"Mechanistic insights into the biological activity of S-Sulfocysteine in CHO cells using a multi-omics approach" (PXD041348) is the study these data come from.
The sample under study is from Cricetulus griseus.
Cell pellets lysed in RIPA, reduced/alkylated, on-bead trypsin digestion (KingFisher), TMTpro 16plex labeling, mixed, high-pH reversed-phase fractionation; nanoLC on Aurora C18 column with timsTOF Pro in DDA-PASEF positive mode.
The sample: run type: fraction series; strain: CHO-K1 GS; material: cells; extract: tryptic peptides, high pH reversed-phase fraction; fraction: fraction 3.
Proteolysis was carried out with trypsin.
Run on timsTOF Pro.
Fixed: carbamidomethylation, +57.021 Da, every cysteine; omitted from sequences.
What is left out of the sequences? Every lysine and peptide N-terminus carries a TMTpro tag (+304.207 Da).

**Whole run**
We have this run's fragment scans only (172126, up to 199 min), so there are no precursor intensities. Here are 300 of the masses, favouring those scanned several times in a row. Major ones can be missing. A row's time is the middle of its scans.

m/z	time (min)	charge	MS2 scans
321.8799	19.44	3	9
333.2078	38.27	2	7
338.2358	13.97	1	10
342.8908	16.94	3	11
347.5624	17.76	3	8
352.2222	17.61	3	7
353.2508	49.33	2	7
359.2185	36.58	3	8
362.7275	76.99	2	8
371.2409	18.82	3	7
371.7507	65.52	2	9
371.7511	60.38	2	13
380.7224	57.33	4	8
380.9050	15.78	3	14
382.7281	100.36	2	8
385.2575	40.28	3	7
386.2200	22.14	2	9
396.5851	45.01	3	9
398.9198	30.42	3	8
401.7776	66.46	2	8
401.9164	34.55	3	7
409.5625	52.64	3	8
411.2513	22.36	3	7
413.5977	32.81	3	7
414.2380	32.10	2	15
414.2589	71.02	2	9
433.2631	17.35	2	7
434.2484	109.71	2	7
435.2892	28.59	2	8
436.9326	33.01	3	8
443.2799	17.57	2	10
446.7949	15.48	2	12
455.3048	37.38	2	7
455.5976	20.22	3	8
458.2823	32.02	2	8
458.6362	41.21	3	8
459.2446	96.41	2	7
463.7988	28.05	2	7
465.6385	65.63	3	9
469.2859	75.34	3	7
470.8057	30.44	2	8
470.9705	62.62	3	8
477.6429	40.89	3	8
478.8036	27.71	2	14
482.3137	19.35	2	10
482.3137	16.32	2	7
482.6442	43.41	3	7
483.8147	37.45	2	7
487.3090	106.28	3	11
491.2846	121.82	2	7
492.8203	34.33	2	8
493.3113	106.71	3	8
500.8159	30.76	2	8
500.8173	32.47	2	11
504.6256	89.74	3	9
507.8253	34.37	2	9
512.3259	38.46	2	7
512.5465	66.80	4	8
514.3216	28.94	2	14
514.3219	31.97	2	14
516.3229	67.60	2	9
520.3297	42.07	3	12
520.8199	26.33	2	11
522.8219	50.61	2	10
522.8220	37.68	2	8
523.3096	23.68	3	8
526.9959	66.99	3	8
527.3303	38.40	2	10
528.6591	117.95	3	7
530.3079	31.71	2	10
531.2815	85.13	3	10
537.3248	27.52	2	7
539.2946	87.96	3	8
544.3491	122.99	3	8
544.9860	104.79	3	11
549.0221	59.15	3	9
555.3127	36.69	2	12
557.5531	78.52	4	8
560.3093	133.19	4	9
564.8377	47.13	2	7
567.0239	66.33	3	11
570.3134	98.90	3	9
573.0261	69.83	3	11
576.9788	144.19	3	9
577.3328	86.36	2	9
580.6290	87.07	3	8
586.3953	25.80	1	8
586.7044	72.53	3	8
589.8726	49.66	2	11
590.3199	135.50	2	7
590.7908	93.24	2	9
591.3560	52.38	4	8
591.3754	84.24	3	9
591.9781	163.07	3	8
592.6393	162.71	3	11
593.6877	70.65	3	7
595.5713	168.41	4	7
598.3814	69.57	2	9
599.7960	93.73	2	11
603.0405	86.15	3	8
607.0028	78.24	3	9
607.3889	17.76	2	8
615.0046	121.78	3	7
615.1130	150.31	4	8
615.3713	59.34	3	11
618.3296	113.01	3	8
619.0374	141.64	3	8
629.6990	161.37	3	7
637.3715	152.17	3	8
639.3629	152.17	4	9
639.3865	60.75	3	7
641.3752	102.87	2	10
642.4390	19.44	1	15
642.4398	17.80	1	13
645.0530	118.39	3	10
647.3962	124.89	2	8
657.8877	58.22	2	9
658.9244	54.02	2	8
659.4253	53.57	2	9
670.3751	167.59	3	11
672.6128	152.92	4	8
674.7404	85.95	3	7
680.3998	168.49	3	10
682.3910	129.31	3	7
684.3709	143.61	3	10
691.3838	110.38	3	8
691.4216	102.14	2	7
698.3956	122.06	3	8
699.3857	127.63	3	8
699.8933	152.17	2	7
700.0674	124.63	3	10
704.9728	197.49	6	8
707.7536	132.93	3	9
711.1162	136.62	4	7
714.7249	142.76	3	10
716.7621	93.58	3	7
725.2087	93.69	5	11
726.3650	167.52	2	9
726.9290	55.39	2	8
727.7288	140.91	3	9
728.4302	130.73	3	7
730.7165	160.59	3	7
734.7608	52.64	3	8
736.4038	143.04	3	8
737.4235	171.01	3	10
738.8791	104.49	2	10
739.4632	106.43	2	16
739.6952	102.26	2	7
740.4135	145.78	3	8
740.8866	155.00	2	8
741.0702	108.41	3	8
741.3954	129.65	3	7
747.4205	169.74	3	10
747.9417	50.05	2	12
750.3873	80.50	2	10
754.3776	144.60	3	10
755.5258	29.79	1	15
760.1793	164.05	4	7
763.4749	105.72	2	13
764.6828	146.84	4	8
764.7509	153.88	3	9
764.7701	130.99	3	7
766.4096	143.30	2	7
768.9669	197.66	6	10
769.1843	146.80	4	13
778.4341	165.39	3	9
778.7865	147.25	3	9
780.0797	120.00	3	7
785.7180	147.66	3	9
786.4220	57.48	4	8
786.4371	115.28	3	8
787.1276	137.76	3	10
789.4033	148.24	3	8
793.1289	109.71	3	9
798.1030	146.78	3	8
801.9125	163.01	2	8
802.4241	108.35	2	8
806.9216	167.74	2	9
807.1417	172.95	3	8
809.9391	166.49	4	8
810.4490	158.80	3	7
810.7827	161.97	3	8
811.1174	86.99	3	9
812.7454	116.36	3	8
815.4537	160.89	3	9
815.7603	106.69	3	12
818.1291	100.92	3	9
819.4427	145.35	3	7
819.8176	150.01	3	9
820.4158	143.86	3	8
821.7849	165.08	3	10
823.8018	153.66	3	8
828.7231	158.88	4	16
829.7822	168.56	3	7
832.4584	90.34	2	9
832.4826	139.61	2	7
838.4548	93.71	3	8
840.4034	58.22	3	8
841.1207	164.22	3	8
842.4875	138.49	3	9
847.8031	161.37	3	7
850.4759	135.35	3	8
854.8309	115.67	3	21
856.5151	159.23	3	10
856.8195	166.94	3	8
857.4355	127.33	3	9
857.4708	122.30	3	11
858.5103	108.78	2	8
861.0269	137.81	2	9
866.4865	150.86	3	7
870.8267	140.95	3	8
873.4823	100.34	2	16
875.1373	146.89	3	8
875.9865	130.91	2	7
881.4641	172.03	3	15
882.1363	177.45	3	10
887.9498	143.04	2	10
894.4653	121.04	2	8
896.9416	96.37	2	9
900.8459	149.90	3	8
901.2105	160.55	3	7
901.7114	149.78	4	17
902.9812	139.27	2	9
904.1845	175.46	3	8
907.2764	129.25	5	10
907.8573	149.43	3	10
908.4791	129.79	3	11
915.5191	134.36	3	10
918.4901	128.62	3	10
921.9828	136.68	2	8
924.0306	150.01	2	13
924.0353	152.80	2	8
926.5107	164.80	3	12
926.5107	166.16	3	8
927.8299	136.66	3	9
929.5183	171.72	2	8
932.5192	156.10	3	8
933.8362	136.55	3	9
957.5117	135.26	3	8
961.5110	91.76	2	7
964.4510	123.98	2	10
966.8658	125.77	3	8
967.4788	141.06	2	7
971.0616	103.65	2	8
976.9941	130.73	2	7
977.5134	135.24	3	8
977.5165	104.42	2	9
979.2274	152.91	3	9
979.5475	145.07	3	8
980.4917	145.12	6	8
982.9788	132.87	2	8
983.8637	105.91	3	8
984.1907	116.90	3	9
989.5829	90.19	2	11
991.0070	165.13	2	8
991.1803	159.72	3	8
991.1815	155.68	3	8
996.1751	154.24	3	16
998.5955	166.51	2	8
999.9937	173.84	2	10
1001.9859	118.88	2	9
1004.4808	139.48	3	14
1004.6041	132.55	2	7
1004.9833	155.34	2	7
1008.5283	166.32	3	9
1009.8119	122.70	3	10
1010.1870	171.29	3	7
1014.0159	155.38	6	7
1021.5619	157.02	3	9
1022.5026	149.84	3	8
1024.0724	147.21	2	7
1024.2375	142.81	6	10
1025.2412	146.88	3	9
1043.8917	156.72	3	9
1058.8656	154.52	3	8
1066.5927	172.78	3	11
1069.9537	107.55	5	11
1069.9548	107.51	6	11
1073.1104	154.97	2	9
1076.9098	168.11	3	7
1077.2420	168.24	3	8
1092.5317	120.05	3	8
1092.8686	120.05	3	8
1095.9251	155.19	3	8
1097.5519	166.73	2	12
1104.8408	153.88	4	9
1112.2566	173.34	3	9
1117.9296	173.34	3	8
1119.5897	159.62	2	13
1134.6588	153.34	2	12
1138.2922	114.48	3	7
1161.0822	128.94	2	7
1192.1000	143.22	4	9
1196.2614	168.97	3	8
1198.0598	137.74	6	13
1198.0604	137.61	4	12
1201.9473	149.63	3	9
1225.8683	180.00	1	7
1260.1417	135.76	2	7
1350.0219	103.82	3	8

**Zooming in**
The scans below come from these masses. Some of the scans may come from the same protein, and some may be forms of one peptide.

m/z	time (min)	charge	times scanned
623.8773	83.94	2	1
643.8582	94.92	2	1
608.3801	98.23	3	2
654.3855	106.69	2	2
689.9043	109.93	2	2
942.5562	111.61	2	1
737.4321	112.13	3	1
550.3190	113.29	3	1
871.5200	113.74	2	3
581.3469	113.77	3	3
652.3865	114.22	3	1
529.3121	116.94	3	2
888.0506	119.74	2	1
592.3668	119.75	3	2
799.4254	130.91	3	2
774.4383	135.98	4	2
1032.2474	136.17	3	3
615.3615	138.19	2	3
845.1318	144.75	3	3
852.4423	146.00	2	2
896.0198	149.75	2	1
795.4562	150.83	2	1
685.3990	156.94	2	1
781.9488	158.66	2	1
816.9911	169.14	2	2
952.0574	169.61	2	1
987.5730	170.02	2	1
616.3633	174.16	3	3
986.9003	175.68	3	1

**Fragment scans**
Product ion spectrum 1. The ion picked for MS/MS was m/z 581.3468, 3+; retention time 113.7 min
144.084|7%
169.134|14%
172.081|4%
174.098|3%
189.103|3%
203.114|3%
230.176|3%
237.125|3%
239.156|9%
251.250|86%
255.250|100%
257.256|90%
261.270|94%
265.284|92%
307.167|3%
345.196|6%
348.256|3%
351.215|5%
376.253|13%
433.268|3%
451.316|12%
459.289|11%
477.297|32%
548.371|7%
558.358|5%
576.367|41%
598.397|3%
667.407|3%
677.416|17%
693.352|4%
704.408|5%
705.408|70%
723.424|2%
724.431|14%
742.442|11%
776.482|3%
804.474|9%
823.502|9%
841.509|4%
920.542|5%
Ions assigned: 451.316 (y1), 598.397 (y2), 742.442 (y4), 841.509 (y5), 376.253 (b1), 477.297 (b2), 576.367 (b3), 705.408 (b4), 804.474 (b5), 667.407 (y3-18), 724.431 (y4-18), 823.502 (y5-18), 920.542 (y6-18), 459.289 (b2-18), 558.358 (b3-18), 348.256 (a1), 548.371 (a3), 677.416 (a4), 776.482 (a5)
Proposed sequence: ATVEVPVGSFK
Match confidence: almost certain
Competing matches: none
Protein: Plectin (LOC113834516, A0A8C2MMS6)

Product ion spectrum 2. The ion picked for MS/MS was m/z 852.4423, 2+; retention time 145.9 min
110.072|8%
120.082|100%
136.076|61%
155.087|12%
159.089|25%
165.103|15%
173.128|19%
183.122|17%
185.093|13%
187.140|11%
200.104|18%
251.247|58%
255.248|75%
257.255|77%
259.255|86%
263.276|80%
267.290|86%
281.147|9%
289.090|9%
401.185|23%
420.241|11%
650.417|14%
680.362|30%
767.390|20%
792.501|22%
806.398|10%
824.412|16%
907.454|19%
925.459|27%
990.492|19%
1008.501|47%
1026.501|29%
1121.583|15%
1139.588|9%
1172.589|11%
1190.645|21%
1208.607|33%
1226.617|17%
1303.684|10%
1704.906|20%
Ions assigned: 420.241 (b1), 680.362 (b3), 767.390 (b4), 824.412 (b5), 925.459 (b6), 1026.501 (b7), 1139.588 (b8), 1226.617 (b9), 200.104 (y2-18), 806.398 (b5-18), 907.454 (b6-18), 1008.501 (b7-18), 1121.583 (b8-18), 1208.607 (b9-18), 120.082 (F immonium), 136.076 (Y immonium)
Proposed sequence: DPYSGTTISLFQA
Match confidence: almost certain
Competing matches: none
Protein: Plectin (LOC113834516, A0A8C2MMS6)

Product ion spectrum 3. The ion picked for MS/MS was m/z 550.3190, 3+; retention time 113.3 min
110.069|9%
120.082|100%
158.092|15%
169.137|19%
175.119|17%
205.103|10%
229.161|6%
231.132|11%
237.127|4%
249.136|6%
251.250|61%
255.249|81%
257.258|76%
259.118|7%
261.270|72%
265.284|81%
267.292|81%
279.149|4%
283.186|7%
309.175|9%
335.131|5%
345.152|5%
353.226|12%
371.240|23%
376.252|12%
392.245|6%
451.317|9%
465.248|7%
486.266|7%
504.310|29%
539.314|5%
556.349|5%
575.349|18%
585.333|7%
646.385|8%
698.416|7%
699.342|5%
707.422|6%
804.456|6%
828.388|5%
Ions assigned: 175.119 (y1), 371.240 (y3), 486.266 (y4), 585.333 (y5), 698.416 (y6), 376.252 (b1), 504.310 (b2), 575.349 (b3), 646.385 (b4), 804.456 (b6), 158.092 (y1-17), 120.082 (F immonium)
Proposed sequence: AQAATGFLVDPVR
Match confidence: almost certain
Competing matches: none
Protein: Plectin (LOC113834516, A0A8C2MMS6)

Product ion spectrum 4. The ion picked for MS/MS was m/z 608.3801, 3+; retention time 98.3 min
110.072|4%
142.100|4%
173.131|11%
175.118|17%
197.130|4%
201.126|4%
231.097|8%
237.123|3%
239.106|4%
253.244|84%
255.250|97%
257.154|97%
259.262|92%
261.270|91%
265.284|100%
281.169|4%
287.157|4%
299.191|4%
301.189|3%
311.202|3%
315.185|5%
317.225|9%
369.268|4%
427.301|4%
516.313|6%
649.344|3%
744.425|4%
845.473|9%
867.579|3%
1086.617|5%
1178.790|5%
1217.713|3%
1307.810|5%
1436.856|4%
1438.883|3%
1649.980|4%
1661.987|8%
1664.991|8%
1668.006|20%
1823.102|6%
Ions assigned: 175.118 (y1), 516.313 (y4), 744.425 (y6), 845.473 (y7), 1086.617 (y9), 369.268 (b1^2), 1178.790 (b5), 1307.810 (b6), 1436.856 (b7)
Proposed sequence: KQITVEELVR
Match confidence: highly likely
Competing matches: none
Protein: Plectin (LOC113834516, A0A8C2MMS6)

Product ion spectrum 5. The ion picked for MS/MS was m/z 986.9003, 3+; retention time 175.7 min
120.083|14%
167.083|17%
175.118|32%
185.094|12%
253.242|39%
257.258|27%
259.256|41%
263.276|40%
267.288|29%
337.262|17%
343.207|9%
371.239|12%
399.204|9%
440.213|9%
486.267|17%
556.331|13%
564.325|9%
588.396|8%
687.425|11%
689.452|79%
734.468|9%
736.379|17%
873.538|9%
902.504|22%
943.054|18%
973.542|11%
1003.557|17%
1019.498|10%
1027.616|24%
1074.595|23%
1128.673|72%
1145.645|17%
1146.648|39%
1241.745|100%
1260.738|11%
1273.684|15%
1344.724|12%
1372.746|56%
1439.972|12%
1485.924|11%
Relative to scan 3, the neutral mass is about 1309.74 Da heavier. Recurring here: that scan's y1, y3 and y4.
Ions assigned: 175.118 (y1), 371.239 (y3), 486.267 (y4), 902.504 (y8), 1003.557 (y9), 1074.595 (y10), 1145.645 (y11), 1273.684 (y12), 1344.724 (y13), 588.396 (b3), 689.452 (b4), 873.538 (b6), 1146.648 (b9), 1485.924 (b12), 564.325 (y11-18^2), 1027.616 (b8-18), 1128.673 (b9-18), 1241.745 (b10-18), 120.083 (F immonium)
Proposed sequence: GLLTPSTATLLLEAQAATGFLVDPVR
Match confidence: almost certain
Competing matches: none
Protein: Plectin (LOC113834516, A0A8C2MMS6)

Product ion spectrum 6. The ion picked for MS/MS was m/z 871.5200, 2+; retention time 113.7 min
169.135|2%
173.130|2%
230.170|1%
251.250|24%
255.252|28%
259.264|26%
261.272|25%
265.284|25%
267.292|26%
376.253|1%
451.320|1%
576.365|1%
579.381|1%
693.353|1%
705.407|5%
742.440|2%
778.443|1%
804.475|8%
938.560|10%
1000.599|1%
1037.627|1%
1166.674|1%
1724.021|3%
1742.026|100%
The same neutral mass as scan 1, in a different charge state and at about the same time. The peaks in common include that scan's b1, b3, b4, b5, y1 and y4.
Ions assigned: 451.320 (y1), 742.440 (y4), 938.560 (y6), 1037.627 (y7), 1166.674 (y8), 376.253 (b1), 576.365 (b3), 705.407 (b4), 804.475 (b5), 1000.599 (b7), 1742.026 (prec)
Proposed sequence: ATVEVPVGSFK
Match confidence: highly likely
Competing matches: none
Protein: Plectin (LOC113834516, A0A8C2MMS6)

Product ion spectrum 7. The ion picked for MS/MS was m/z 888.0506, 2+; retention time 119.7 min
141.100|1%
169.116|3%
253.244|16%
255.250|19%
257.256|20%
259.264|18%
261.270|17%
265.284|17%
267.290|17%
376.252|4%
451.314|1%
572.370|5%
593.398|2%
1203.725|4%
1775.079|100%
Ions assigned: 451.314 (y1), 593.398 (y3), 1203.725 (y9), 376.252 (b1), 572.370 (b3), 1775.079 (prec)
Proposed sequence: APVPASELLAAK
Match confidence: highly likely
Competing matches: none
Protein: Plectin (LOC113834516, A0A8C2MMS6)

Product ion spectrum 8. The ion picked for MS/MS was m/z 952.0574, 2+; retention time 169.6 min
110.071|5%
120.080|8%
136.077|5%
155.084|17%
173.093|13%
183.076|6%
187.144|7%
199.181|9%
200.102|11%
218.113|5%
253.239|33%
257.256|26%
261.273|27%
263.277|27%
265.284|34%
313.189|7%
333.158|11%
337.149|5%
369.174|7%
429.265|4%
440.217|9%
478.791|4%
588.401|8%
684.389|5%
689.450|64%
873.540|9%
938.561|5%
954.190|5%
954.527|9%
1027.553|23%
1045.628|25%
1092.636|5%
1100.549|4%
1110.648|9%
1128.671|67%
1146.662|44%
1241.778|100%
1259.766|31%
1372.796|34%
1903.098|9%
Relative to scan 5, this peptide measures about 1055.58 Da lighter. Shared peaks include that scan's b3, b4, b6 and b9.
Ions assigned: 218.113 (y2), 588.401 (b3), 689.450 (b4), 873.540 (b6), 1045.628 (b8), 1146.662 (b9), 1259.766 (b10), 200.102 (y2-18), 1128.671 (b9-18), 1903.098 (prec)
Proposed sequence: GLLTPSTATLLLEAQA
Match confidence: highly likely
Competing matches: none
Protein: Plectin (LOC113834516, A0A8C2MMS6)

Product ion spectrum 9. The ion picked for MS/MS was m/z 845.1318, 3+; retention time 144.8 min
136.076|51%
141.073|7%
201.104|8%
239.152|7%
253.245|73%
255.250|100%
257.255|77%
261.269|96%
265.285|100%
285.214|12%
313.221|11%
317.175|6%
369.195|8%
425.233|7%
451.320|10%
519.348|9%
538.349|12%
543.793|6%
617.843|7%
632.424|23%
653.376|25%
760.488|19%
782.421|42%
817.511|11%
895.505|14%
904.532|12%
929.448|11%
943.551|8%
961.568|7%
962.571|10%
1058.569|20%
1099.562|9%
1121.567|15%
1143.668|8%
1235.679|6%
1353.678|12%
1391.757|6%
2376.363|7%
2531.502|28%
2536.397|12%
Ions assigned: 451.320 (y1), 538.349 (y2), 653.376 (y3), 782.421 (y4), 895.505 (y5), 1058.569 (y6), 519.348 (b2), 632.424 (b3), 760.488 (b4), 817.511 (b5), 904.532 (b6), 961.568 (b7), 943.551 (b7-18), 136.076 (Y immonium)
Proposed sequence: TLLQGSGCLAGIYLEDSK
Match confidence: almost certain
Competing matches: none
Protein: Plectin (LOC113834516, A0A8C2MMS6)

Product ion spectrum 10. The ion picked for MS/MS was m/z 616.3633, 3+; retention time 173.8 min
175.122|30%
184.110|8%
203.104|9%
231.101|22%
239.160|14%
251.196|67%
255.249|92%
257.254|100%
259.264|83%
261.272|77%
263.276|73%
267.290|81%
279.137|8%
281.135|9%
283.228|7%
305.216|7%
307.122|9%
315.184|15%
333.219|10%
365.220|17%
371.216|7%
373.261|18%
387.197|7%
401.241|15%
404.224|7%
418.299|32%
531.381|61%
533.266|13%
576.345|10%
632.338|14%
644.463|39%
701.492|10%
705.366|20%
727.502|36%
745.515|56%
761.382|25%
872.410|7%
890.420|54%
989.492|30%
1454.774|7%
Ions assigned: 175.122 (y1), 404.224 (y3), 533.266 (y4), 632.338 (y5), 761.382 (y6), 890.420 (y7), 989.492 (y8), 418.299 (b1), 531.381 (b2), 644.463 (b3), 745.515 (b4), 387.197 (y3-17), 872.410 (y7-18), 727.502 (b4-18), 305.216 (tag ion)
Proposed sequence: ILITIVEEVETQR
Match confidence: almost certain
Competing matches: none
Protein: Plectin (LOC113834516, A0A8C2MMS6)

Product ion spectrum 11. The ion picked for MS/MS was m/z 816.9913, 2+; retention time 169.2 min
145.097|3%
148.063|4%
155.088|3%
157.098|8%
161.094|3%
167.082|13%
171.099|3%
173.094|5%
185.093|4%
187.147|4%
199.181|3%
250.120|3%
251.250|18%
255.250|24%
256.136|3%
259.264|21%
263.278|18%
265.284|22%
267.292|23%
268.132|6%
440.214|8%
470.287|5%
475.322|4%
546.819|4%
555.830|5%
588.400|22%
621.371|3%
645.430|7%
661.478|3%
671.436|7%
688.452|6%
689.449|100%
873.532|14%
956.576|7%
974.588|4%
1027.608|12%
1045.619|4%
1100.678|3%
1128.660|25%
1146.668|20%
Against scan 8, this peptide measures about 270.13 Da lighter. Recurring here: that scan's b3, b4, b6, b8 and b9.
Ions assigned: 148.063 (y1), 475.322 (b2), 588.400 (b3), 689.449 (b4), 873.532 (b6), 974.588 (b7), 1045.619 (b8), 1146.668 (b9), 671.436 (b4-18), 956.576 (b7-18), 1027.608 (b8-18), 1128.660 (b9-18), 157.098 (int. PS-28), 167.082 (int. PS-18), 185.093 (int. PS)
Proposed sequence: GLLTPSTATLLLE
Match confidence: almost certain
Competing matches: none
Protein: Plectin (LOC113834516, A0A8C2MMS6)

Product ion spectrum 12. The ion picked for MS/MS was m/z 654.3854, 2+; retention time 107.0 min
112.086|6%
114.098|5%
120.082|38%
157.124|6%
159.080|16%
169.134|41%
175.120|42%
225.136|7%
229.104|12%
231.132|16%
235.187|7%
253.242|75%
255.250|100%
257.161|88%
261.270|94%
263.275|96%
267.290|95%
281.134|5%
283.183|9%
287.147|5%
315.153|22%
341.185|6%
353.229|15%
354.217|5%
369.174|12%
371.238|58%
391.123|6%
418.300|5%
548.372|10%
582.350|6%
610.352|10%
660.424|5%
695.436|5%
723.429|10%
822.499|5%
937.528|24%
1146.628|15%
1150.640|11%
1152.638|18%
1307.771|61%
Ions assigned: 175.120 (y1), 371.238 (y3), 610.352 (b3), 723.429 (b4), 822.499 (b5), 937.528 (b6), 257.161 (y2-17), 353.229 (y3-18), 354.217 (y3-17), 582.350 (a3), 695.436 (a4), 112.086 (R-17 immonium), 120.082 (F immonium)
Proposed sequence: TGFLVDPVR
Match confidence: almost certain
Competing matches: none
Protein: Plectin (LOC113834516, A0A8C2MMS6)

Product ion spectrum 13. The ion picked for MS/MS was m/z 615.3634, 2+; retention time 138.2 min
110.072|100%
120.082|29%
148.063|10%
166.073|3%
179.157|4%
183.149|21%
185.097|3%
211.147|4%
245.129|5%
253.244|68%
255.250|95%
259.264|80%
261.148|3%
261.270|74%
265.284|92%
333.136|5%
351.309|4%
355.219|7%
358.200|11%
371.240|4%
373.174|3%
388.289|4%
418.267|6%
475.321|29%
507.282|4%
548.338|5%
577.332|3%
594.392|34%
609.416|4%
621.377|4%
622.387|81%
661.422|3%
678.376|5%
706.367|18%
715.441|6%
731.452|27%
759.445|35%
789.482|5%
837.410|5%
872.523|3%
Ions assigned: 148.063 (y1), 261.148 (y2), 358.200 (y3), 475.321 (b2), 622.387 (b3), 759.445 (b4), 872.523 (b5), 594.392 (a3), 731.452 (a4), 110.072 (H immonium), 120.082 (F immonium)
Proposed sequence: LGFHLPLE
Match confidence: almost certain
Competing matches: none
Protein: Plectin (LOC113834516, A0A8C2MMS6)

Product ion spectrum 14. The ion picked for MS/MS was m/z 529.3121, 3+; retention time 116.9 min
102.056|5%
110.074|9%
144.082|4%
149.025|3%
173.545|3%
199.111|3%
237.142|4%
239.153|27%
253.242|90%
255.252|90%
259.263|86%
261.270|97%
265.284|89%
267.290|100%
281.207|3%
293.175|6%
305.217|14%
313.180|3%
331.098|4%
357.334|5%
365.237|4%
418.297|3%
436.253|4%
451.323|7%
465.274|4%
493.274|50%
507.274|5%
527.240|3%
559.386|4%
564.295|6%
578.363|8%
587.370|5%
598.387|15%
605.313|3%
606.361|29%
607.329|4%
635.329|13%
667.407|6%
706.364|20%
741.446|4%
Ions assigned: 451.323 (y1), 598.387 (y2), 436.253 (b1), 493.274 (b2), 606.361 (b3), 465.274 (a2), 578.363 (a3), 102.056 (E immonium)
Proposed sequence: MGIVGPEFK
Match confidence: highly likely
Competing matches: none
Protein: Plectin (LOC113834516, A0A8C2MMS6)

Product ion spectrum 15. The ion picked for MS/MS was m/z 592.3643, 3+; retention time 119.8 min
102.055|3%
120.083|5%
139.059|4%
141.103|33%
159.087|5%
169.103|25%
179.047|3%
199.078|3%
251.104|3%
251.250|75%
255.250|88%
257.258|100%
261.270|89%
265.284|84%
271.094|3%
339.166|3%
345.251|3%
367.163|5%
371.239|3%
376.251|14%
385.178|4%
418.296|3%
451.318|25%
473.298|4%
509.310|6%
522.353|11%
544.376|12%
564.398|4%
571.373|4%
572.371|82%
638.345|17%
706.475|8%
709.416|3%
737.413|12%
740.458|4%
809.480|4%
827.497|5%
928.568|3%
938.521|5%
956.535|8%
Same neutral mass as scan 7, at another charge and at about the same time. The peaks in common include scan 7's b1, b3 and y1.
Ions assigned: 451.318 (y1), 522.353 (y2), 706.475 (y4), 376.251 (b1), 473.298 (b2), 572.371 (b3), 740.458 (b5), 827.497 (b6), 956.535 (b7), 509.310 (y7-18^2), 809.480 (b6-18), 938.521 (b7-18), 544.376 (a3), 102.055 (E immonium)
Proposed sequence: APVPASELLAAK
Match confidence: highly likely
Competing matches: none
Protein: Plectin (LOC113834516, A0A8C2MMS6)

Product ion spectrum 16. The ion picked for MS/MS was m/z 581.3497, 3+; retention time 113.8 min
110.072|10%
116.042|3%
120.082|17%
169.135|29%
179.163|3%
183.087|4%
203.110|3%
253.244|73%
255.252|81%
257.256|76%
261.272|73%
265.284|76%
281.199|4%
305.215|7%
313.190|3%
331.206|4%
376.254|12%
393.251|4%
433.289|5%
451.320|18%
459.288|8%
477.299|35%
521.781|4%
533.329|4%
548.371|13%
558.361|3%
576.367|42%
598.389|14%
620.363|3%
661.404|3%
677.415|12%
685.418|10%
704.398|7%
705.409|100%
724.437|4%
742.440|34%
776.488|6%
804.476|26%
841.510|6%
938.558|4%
Same neutral mass as scan 6, at another charge and at about the same time. Shared peaks include that scan's b1, b3, b4, b5, y1, y4 and y6.
Ions assigned: 451.320 (y1), 598.389 (y2), 685.418 (y3), 742.440 (y4), 841.510 (y5), 938.558 (y6), 376.254 (b1), 477.299 (b2), 576.367 (b3), 705.409 (b4), 804.476 (b5), 724.437 (y4-18), 459.288 (b2-18), 558.361 (b3-18), 548.371 (a3), 677.415 (a4), 776.488 (a5), 120.082 (F immonium), 305.215 (tag ion)
Proposed sequence: ATVEVPVGSFK
Match confidence: almost certain
Competing matches: none
Protein: Plectin (LOC113834516, A0A8C2MMS6)

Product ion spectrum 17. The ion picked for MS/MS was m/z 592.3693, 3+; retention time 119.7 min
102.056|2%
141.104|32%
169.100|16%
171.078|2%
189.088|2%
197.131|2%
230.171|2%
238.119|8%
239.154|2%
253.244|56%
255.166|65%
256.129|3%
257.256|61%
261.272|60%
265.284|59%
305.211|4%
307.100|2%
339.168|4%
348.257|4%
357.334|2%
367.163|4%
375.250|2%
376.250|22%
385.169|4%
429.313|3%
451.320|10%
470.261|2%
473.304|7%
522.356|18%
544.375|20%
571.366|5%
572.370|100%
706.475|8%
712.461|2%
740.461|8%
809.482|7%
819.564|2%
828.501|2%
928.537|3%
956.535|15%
Same neutral mass as scan 7, at another charge and at about the same time. The peaks in common include scan 7's b1, b3 and y1.
Ions assigned: 451.320 (y1), 522.356 (y2), 706.475 (y4), 819.564 (y5), 376.250 (b1), 473.304 (b2), 572.370 (b3), 740.461 (b5), 956.535 (b7), 809.482 (b6-18), 348.257 (a1), 544.375 (a3), 712.461 (a5), 928.537 (a7), 238.119 (int. PAS-18), 256.129 (int. PAS), 385.169 (int. PASE), 102.056 (E immonium), 305.211 (tag ion)
Proposed sequence: APVPASELLAAK
Match confidence: almost certain
Competing matches: none
Protein: Plectin (LOC113834516, A0A8C2MMS6)

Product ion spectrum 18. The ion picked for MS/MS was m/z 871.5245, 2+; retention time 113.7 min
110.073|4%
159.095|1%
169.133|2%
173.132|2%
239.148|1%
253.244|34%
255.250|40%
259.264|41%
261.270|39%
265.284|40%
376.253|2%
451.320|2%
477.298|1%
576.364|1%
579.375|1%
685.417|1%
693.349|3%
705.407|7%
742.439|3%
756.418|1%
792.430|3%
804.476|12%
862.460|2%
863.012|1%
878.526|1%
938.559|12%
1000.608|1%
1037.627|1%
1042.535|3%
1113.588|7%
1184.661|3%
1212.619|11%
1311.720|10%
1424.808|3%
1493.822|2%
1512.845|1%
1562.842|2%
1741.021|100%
Same neutral mass as scan 16, in a different charge state and at about the same time. The peaks in common include scan 16's b2, b3, b4, b5, y1, y3, y4 and y6.
Ions assigned: 451.320 (y1), 685.417 (y3), 742.439 (y4), 938.559 (y6), 1037.627 (y7), 376.253 (b1), 477.298 (b2), 576.364 (b3), 705.407 (b4), 804.476 (b5), 863.012 (prec-17^2)
Proposed sequence: ATVEVPVGSFK
Match confidence: highly likely
Competing matches: none
Protein: Plectin (LOC113834516, A0A8C2MMS6)

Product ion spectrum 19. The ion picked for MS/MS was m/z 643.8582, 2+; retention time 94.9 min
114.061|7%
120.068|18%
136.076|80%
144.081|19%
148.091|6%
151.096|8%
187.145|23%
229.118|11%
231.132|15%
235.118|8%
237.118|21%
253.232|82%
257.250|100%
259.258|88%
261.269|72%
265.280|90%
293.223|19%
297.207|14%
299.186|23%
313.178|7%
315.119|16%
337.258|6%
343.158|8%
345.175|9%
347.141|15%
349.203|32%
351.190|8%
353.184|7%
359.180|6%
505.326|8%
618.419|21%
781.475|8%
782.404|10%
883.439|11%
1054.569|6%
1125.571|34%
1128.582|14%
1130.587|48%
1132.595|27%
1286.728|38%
Ions assigned: 883.439 (y7), 505.326 (b2), 618.419 (b3), 781.475 (b4), 136.076 (Y immonium)
Proposed sequence: VTIYEAMR
Match confidence: highly likely
Competing matches: none
Protein: Plectin (LOC113834516, A0A8C2MMS6)

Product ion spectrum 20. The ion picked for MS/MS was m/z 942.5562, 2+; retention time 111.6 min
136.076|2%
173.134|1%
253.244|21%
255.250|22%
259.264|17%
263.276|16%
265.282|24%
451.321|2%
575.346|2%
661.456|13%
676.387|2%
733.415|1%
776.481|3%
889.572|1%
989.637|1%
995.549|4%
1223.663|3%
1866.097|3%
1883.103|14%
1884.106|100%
Ions assigned: 451.321 (y1), 661.456 (y3), 776.481 (y4), 889.572 (y5), 575.346 (b3), 676.387 (b4), 733.415 (b5), 995.549 (b7), 1223.663 (b9), 1884.106 (prec), 136.076 (Y immonium)
Proposed sequence: QAATGYVIDPIK
Match confidence: highly likely
Competing matches: none
Protein: Plectin (LOC113834516, A0A8C2MMS6)

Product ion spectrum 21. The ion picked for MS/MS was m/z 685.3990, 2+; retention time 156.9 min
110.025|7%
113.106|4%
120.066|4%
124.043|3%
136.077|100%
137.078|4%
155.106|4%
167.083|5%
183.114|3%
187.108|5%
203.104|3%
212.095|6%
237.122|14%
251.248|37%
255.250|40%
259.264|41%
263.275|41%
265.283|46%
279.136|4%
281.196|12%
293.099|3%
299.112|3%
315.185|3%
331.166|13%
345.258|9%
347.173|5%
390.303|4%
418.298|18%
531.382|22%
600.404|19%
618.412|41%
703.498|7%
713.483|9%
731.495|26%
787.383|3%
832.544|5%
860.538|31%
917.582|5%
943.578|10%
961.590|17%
Ions assigned: 418.298 (b1), 531.382 (b2), 618.412 (b3), 731.495 (b4), 860.538 (b5), 961.590 (b6), 600.404 (b3-18), 713.483 (b4-18), 943.578 (b6-18), 390.303 (a1), 703.498 (a4), 832.544 (a5), 136.077 (Y immonium)
Proposed sequence: IISLETYNL
Match confidence: almost certain
Competing matches: none
Protein: Plectin (LOC113834516, A0A8C2MMS6)

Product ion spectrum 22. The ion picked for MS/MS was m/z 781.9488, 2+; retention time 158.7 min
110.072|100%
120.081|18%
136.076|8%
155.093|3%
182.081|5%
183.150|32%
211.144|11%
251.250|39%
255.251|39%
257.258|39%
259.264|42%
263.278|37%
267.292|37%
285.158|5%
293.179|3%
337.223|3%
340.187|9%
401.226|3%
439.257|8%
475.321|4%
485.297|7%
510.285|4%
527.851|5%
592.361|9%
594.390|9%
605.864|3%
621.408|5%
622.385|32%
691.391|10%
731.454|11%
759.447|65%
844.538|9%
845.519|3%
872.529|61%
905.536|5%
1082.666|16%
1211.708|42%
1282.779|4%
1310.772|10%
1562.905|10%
Against scan 13, this peptide measures about 333.17 Da heavier. The peaks in common include scan 13's b2, b3, b4 and b5.
Ions assigned: 182.081 (y1), 475.321 (b2), 622.385 (b3), 759.447 (b4), 872.529 (b5), 485.297 (b6^2), 1082.666 (b7), 1211.708 (b8), 1310.772 (b9), 594.390 (a3), 731.454 (a4), 844.538 (a5), 1282.779 (a9), 183.150 (int. LP-28), 211.144 (int. LP), 340.187 (int. PLE), 439.257 (int. PLEV), 110.072 (H immonium), 120.081 (F immonium), 136.076 (Y immonium)
Proposed sequence: LGFHLPLEVAY
Match confidence: almost certain
Competing matches: none
Protein: Plectin (LOC113834516, A0A8C2MMS6)

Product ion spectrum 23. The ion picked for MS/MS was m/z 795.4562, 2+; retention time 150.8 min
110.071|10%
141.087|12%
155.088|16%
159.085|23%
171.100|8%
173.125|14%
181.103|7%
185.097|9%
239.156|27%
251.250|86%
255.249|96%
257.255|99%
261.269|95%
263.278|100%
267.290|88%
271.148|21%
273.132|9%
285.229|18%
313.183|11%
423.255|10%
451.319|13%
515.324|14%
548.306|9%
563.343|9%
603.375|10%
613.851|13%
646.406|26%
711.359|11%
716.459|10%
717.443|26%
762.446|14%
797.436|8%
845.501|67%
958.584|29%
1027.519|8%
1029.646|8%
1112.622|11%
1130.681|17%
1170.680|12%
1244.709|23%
Ions assigned: 646.406 (b3), 717.443 (b4), 845.501 (b5), 958.584 (b6), 1244.709 (b10)
Proposed sequence: LLDAQLATGGIVD
Match confidence: almost certain
Competing matches: none
Protein: Plectin (LOC113834516, A0A8C2MMS6)

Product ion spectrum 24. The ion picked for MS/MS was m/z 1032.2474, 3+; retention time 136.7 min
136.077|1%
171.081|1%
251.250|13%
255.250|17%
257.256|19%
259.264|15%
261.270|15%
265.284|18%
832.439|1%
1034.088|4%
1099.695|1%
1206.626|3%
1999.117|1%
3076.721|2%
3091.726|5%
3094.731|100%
Ions assigned: 1099.695 (y4), 3094.731 (prec), 136.077 (Y immonium)
Proposed sequence: TLLQGSGCLAGIYLEDSKEK
Match confidence: about even
Competing matches: none
Protein: Plectin (LOC113834516, A0A8C2MMS6), if the peptide is right

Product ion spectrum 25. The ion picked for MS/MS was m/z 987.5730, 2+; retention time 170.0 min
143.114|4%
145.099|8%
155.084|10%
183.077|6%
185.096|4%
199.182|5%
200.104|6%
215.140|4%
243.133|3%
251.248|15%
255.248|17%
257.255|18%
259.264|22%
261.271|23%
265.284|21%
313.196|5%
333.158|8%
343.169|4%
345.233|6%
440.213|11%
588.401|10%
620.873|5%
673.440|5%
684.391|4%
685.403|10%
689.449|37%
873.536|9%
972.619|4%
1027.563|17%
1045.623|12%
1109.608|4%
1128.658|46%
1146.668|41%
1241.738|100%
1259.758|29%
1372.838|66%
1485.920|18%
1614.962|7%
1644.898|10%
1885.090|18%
Against scan 8, this peptide measures about 71.03 Da heavier. Recurring here: scan 8's b3, b4, b6, b8, b9 and b10.
Ions assigned: 588.401 (b3), 689.449 (b4), 873.536 (b6), 1045.623 (b8), 1146.668 (b9), 1259.758 (b10), 1372.838 (b11), 1485.920 (b12), 1614.962 (b13), 1885.090 (b16), 1128.658 (b9-18), 1241.738 (b10-18), 200.104 (int. AQ), 215.140 (int. LT), 243.133 (int. LE)
Proposed sequence: GLLTPSTATLLLEAQAA
Match confidence: almost certain
Competing matches: none
Protein: Plectin (LOC113834516, A0A8C2MMS6)

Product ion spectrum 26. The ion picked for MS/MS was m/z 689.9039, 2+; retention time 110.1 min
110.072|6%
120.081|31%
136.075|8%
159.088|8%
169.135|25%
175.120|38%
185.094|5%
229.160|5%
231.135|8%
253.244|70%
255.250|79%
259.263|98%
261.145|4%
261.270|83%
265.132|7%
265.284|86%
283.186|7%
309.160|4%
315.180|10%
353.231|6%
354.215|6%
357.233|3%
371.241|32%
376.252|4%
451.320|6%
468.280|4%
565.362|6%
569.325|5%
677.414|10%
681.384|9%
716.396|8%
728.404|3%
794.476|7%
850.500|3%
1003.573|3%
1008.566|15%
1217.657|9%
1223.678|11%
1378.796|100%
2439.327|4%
Compared with scan 12, this peptide measures about 71.04 Da heavier. The peaks in common include that scan's y1 and y3. Shifted by that mass: that scan's b3 to 681.384 (b4 here), b4 to 794.476 (b5 here), b6 to 1008.566 (b7 here).
Ions assigned: 175.120 (y1), 371.241 (y3), 1003.573 (y9), 376.252 (b1), 681.384 (b4), 794.476 (b5), 1008.566 (b7), 353.231 (y3-18), 354.215 (y3-17), 1378.796 (prec), 120.081 (F immonium)
Proposed sequence: ATGFLVDPVR
Match confidence: almost certain
Competing matches: none
Protein: Plectin (LOC113834516, A0A8C2MMS6)

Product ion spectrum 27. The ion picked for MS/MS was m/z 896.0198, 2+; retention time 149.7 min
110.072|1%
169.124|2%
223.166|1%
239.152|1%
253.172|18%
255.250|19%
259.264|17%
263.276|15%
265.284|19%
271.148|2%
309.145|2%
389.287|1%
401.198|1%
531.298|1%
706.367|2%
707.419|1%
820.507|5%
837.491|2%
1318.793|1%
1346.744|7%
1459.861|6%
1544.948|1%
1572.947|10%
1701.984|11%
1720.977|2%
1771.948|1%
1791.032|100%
Ions assigned: 1459.861 (b11), 1572.947 (b12), 1701.984 (b13), 1544.948 (a12), 1791.032 (prec)
Proposed sequence: GIIRPGTAFELLEA
Match confidence: about even
Competing matches: none
Protein: Plectin (LOC113834516, A0A8C2MMS6), if the peptide is right

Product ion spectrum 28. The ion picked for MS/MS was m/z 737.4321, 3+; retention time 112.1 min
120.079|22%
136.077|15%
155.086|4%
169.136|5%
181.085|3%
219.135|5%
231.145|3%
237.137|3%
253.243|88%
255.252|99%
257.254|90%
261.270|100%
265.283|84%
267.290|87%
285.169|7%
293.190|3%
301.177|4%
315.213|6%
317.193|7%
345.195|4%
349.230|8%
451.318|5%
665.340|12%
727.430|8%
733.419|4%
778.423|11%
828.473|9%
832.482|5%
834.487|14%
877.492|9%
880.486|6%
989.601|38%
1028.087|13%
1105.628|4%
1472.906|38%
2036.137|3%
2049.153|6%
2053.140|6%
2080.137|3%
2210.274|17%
Ions assigned: 989.601 (y6), 733.419 (b5), 880.486 (b6), 2036.137 (b14), 2210.274 (prec), 120.079 (F immonium)
Proposed sequence: QAATGFLLDPVKGER
Match confidence: about even
Competing matches: none
Protein: Plectin (LOC113834516, A0A8C2MMS6), if the peptide is right

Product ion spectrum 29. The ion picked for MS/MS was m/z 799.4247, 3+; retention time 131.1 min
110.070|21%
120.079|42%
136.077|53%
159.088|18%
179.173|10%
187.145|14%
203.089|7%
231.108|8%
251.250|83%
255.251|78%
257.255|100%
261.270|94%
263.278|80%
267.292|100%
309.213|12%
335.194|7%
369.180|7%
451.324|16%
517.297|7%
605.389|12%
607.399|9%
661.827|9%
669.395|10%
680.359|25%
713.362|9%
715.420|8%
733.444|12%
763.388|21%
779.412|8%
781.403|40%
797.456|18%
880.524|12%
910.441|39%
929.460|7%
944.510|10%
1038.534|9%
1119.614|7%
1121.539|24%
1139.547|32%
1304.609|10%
Ions assigned: 451.324 (y1), 669.395 (y3), 335.194 (y3^2), 797.456 (y4), 944.510 (y5), 517.297 (b2), 680.359 (b3), 781.403 (b4), 910.441 (b5), 1139.547 (b7), 880.524 (y5-64), 763.388 (b4-18), 1121.539 (b7-18), 120.079 (F immonium), 136.077 (Y immonium)
Proposed sequence: DPYTEQTISLFQAM(ox)K
Match confidence: almost certain
Competing matches: none
Protein: Plectin (LOC113834516, A0A8C2MMS6)

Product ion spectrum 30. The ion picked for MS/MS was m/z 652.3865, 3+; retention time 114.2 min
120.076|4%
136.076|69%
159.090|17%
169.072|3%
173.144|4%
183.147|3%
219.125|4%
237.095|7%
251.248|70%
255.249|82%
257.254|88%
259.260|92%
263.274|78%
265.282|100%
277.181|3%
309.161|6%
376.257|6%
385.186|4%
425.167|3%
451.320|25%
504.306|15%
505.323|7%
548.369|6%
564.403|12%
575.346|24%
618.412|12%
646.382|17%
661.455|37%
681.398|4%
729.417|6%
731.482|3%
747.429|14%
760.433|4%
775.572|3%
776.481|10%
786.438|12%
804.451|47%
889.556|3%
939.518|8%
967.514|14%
Relative to scan 20, the neutral mass is about 71.04 Da heavier. Shared peaks include that scan's y1, y3 and y4. Shifted by that mass: scan 20's b3 to 646.382 (b4 here), b4 to 747.429 (b5 here), b5 to 804.451 (b6 here).
Ions assigned: 451.320 (y1), 564.403 (y2), 661.455 (y3), 776.481 (y4), 504.306 (b2), 575.346 (b3), 646.382 (b4), 747.429 (b5), 804.451 (b6), 967.514 (b7), 729.417 (b5-18), 786.438 (b6-18), 939.518 (a7), 136.076 (Y immonium)
Proposed sequence: AQAATGYVIDPIK
Match confidence: almost certain
Competing matches: none
Protein: Plectin (LOC113834516, A0A8C2MMS6)

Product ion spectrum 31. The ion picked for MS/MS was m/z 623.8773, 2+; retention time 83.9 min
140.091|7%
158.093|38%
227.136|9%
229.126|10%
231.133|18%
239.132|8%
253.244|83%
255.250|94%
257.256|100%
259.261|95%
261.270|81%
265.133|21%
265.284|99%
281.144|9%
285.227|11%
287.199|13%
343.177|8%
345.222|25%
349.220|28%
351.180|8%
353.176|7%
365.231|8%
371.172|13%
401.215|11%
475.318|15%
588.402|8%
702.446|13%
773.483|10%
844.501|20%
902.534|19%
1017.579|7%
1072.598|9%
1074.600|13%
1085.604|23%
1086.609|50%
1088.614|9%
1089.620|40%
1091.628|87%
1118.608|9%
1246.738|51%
Ions assigned: 345.222 (y3), 475.318 (b2), 588.402 (b3), 702.446 (b4), 773.483 (b5), 158.093 (y1-17), 229.126 (y2-17), 1246.738 (prec)
Proposed sequence: GLLNAEVAR
Match confidence: highly likely
Competing matches: none
Protein: Plectin (LOC113834516, A0A8C2MMS6)

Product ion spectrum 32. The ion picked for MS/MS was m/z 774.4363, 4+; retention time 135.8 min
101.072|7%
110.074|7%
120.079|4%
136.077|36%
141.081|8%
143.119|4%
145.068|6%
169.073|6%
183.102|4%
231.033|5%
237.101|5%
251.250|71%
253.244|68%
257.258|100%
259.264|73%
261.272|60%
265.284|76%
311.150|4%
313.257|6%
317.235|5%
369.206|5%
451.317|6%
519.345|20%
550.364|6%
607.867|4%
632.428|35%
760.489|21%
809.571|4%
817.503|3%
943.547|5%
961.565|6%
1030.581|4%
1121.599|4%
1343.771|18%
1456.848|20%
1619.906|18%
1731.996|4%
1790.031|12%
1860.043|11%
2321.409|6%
Against scan 9, this peptide measures about 561.34 Da heavier. The peaks in common include that scan's b2, b3, b4, b5, b7 and y1. Shifted by that mass: that scan's y4 to 1343.771 (y6 here), y5 to 1456.848 (y7 here), y6 to 1619.906 (y8 here).
Ions assigned: 451.317 (y1), 607.867 (y5^2), 1343.771 (y6), 1456.848 (y7), 1619.906 (y8), 1790.031 (y10), 519.345 (b2), 632.428 (b3), 760.489 (b4), 817.503 (b5), 961.565 (b7), 1121.599 (b8), 943.547 (b7-18), 101.072 (Q immonium), 136.077 (Y immonium)
Proposed sequence: TLLQGSGCLAGIYLEDSKEK
Match confidence: almost certain
Competing matches: none
Protein: Plectin (LOC113834516, A0A8C2MMS6)

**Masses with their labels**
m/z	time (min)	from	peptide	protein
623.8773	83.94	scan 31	GLLNAEVAR	Plectin (A0A8C2MMS6)
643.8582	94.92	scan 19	VTIYEAMR	Plectin (A0A8C2MMS6)
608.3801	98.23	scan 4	KQITVEELVR	Plectin (A0A8C2MMS6)
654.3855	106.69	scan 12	TGFLVDPVR	Plectin (A0A8C2MMS6)
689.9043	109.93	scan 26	ATGFLVDPVR	Plectin (A0A8C2MMS6)
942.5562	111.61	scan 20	QAATGYVIDPIK	Plectin (A0A8C2MMS6)
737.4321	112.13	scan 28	QAATGFLLDPVKGER (only a guess)	Plectin (A0A8C2MMS6), if the peptide is right
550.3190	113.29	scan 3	AQAATGFLVDPVR	Plectin (A0A8C2MMS6)
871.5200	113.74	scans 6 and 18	ATVEVPVGSFK	Plectin (A0A8C2MMS6)
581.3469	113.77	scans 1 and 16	ATVEVPVGSFK	Plectin (A0A8C2MMS6)
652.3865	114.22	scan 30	AQAATGYVIDPIK	Plectin (A0A8C2MMS6)
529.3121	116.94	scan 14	MGIVGPEFK	Plectin (A0A8C2MMS6)
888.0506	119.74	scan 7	APVPASELLAAK	Plectin (A0A8C2MMS6)
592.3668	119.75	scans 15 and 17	APVPASELLAAK	Plectin (A0A8C2MMS6)
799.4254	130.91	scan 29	DPYTEQTISLFQAM(ox)K	Plectin (A0A8C2MMS6)
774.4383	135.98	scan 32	TLLQGSGCLAGIYLEDSKEK	Plectin (A0A8C2MMS6)
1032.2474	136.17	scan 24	TLLQGSGCLAGIYLEDSKEK (uncertain)	Plectin (A0A8C2MMS6), if the peptide is right
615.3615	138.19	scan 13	LGFHLPLE	Plectin (A0A8C2MMS6)
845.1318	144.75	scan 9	TLLQGSGCLAGIYLEDSK	Plectin (A0A8C2MMS6)
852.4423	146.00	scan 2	DPYSGTTISLFQA	Plectin (A0A8C2MMS6)
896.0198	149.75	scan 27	GIIRPGTAFELLEA (uncertain)	Plectin (A0A8C2MMS6), if the peptide is right
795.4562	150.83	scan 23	LLDAQLATGGIVD	Plectin (A0A8C2MMS6)
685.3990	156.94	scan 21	IISLETYNL	Plectin (A0A8C2MMS6)
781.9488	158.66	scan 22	LGFHLPLEVAY	Plectin (A0A8C2MMS6)
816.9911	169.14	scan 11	GLLTPSTATLLLE	Plectin (A0A8C2MMS6)
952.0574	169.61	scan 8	GLLTPSTATLLLEAQA	Plectin (A0A8C2MMS6)
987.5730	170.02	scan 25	GLLTPSTATLLLEAQAA	Plectin (A0A8C2MMS6)
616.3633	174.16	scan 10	ILITIVEEVETQR	Plectin (A0A8C2MMS6)
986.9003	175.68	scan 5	GLLTPSTATLLLEAQAATGFLVDPVR	Plectin (A0A8C2MMS6)

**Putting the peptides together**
- Scans 1, 2, 3, 4, 5, 6, 7, 8, 9, 10, 11, 12, 13, 14, 15, 16, 17, 18, 19, 20, 21, 22, 23, 25, 26, 29, 30, 31 and 32: 24 peptides of Plectin (LOC113834516, A0A8C2MMS6). These scans cover residues 3234-3244, 3284-3296, 3307-3318, 3346-3373, 3375-3400, 3435-3447, 3654-3662, 3710-3718, 3770-3784, 3796-3808, 3811-3821, 3887-3896, 3966-3978 and 3990-3998 of its 4544 residues. Scans 24, 27 and 28 may belong here too.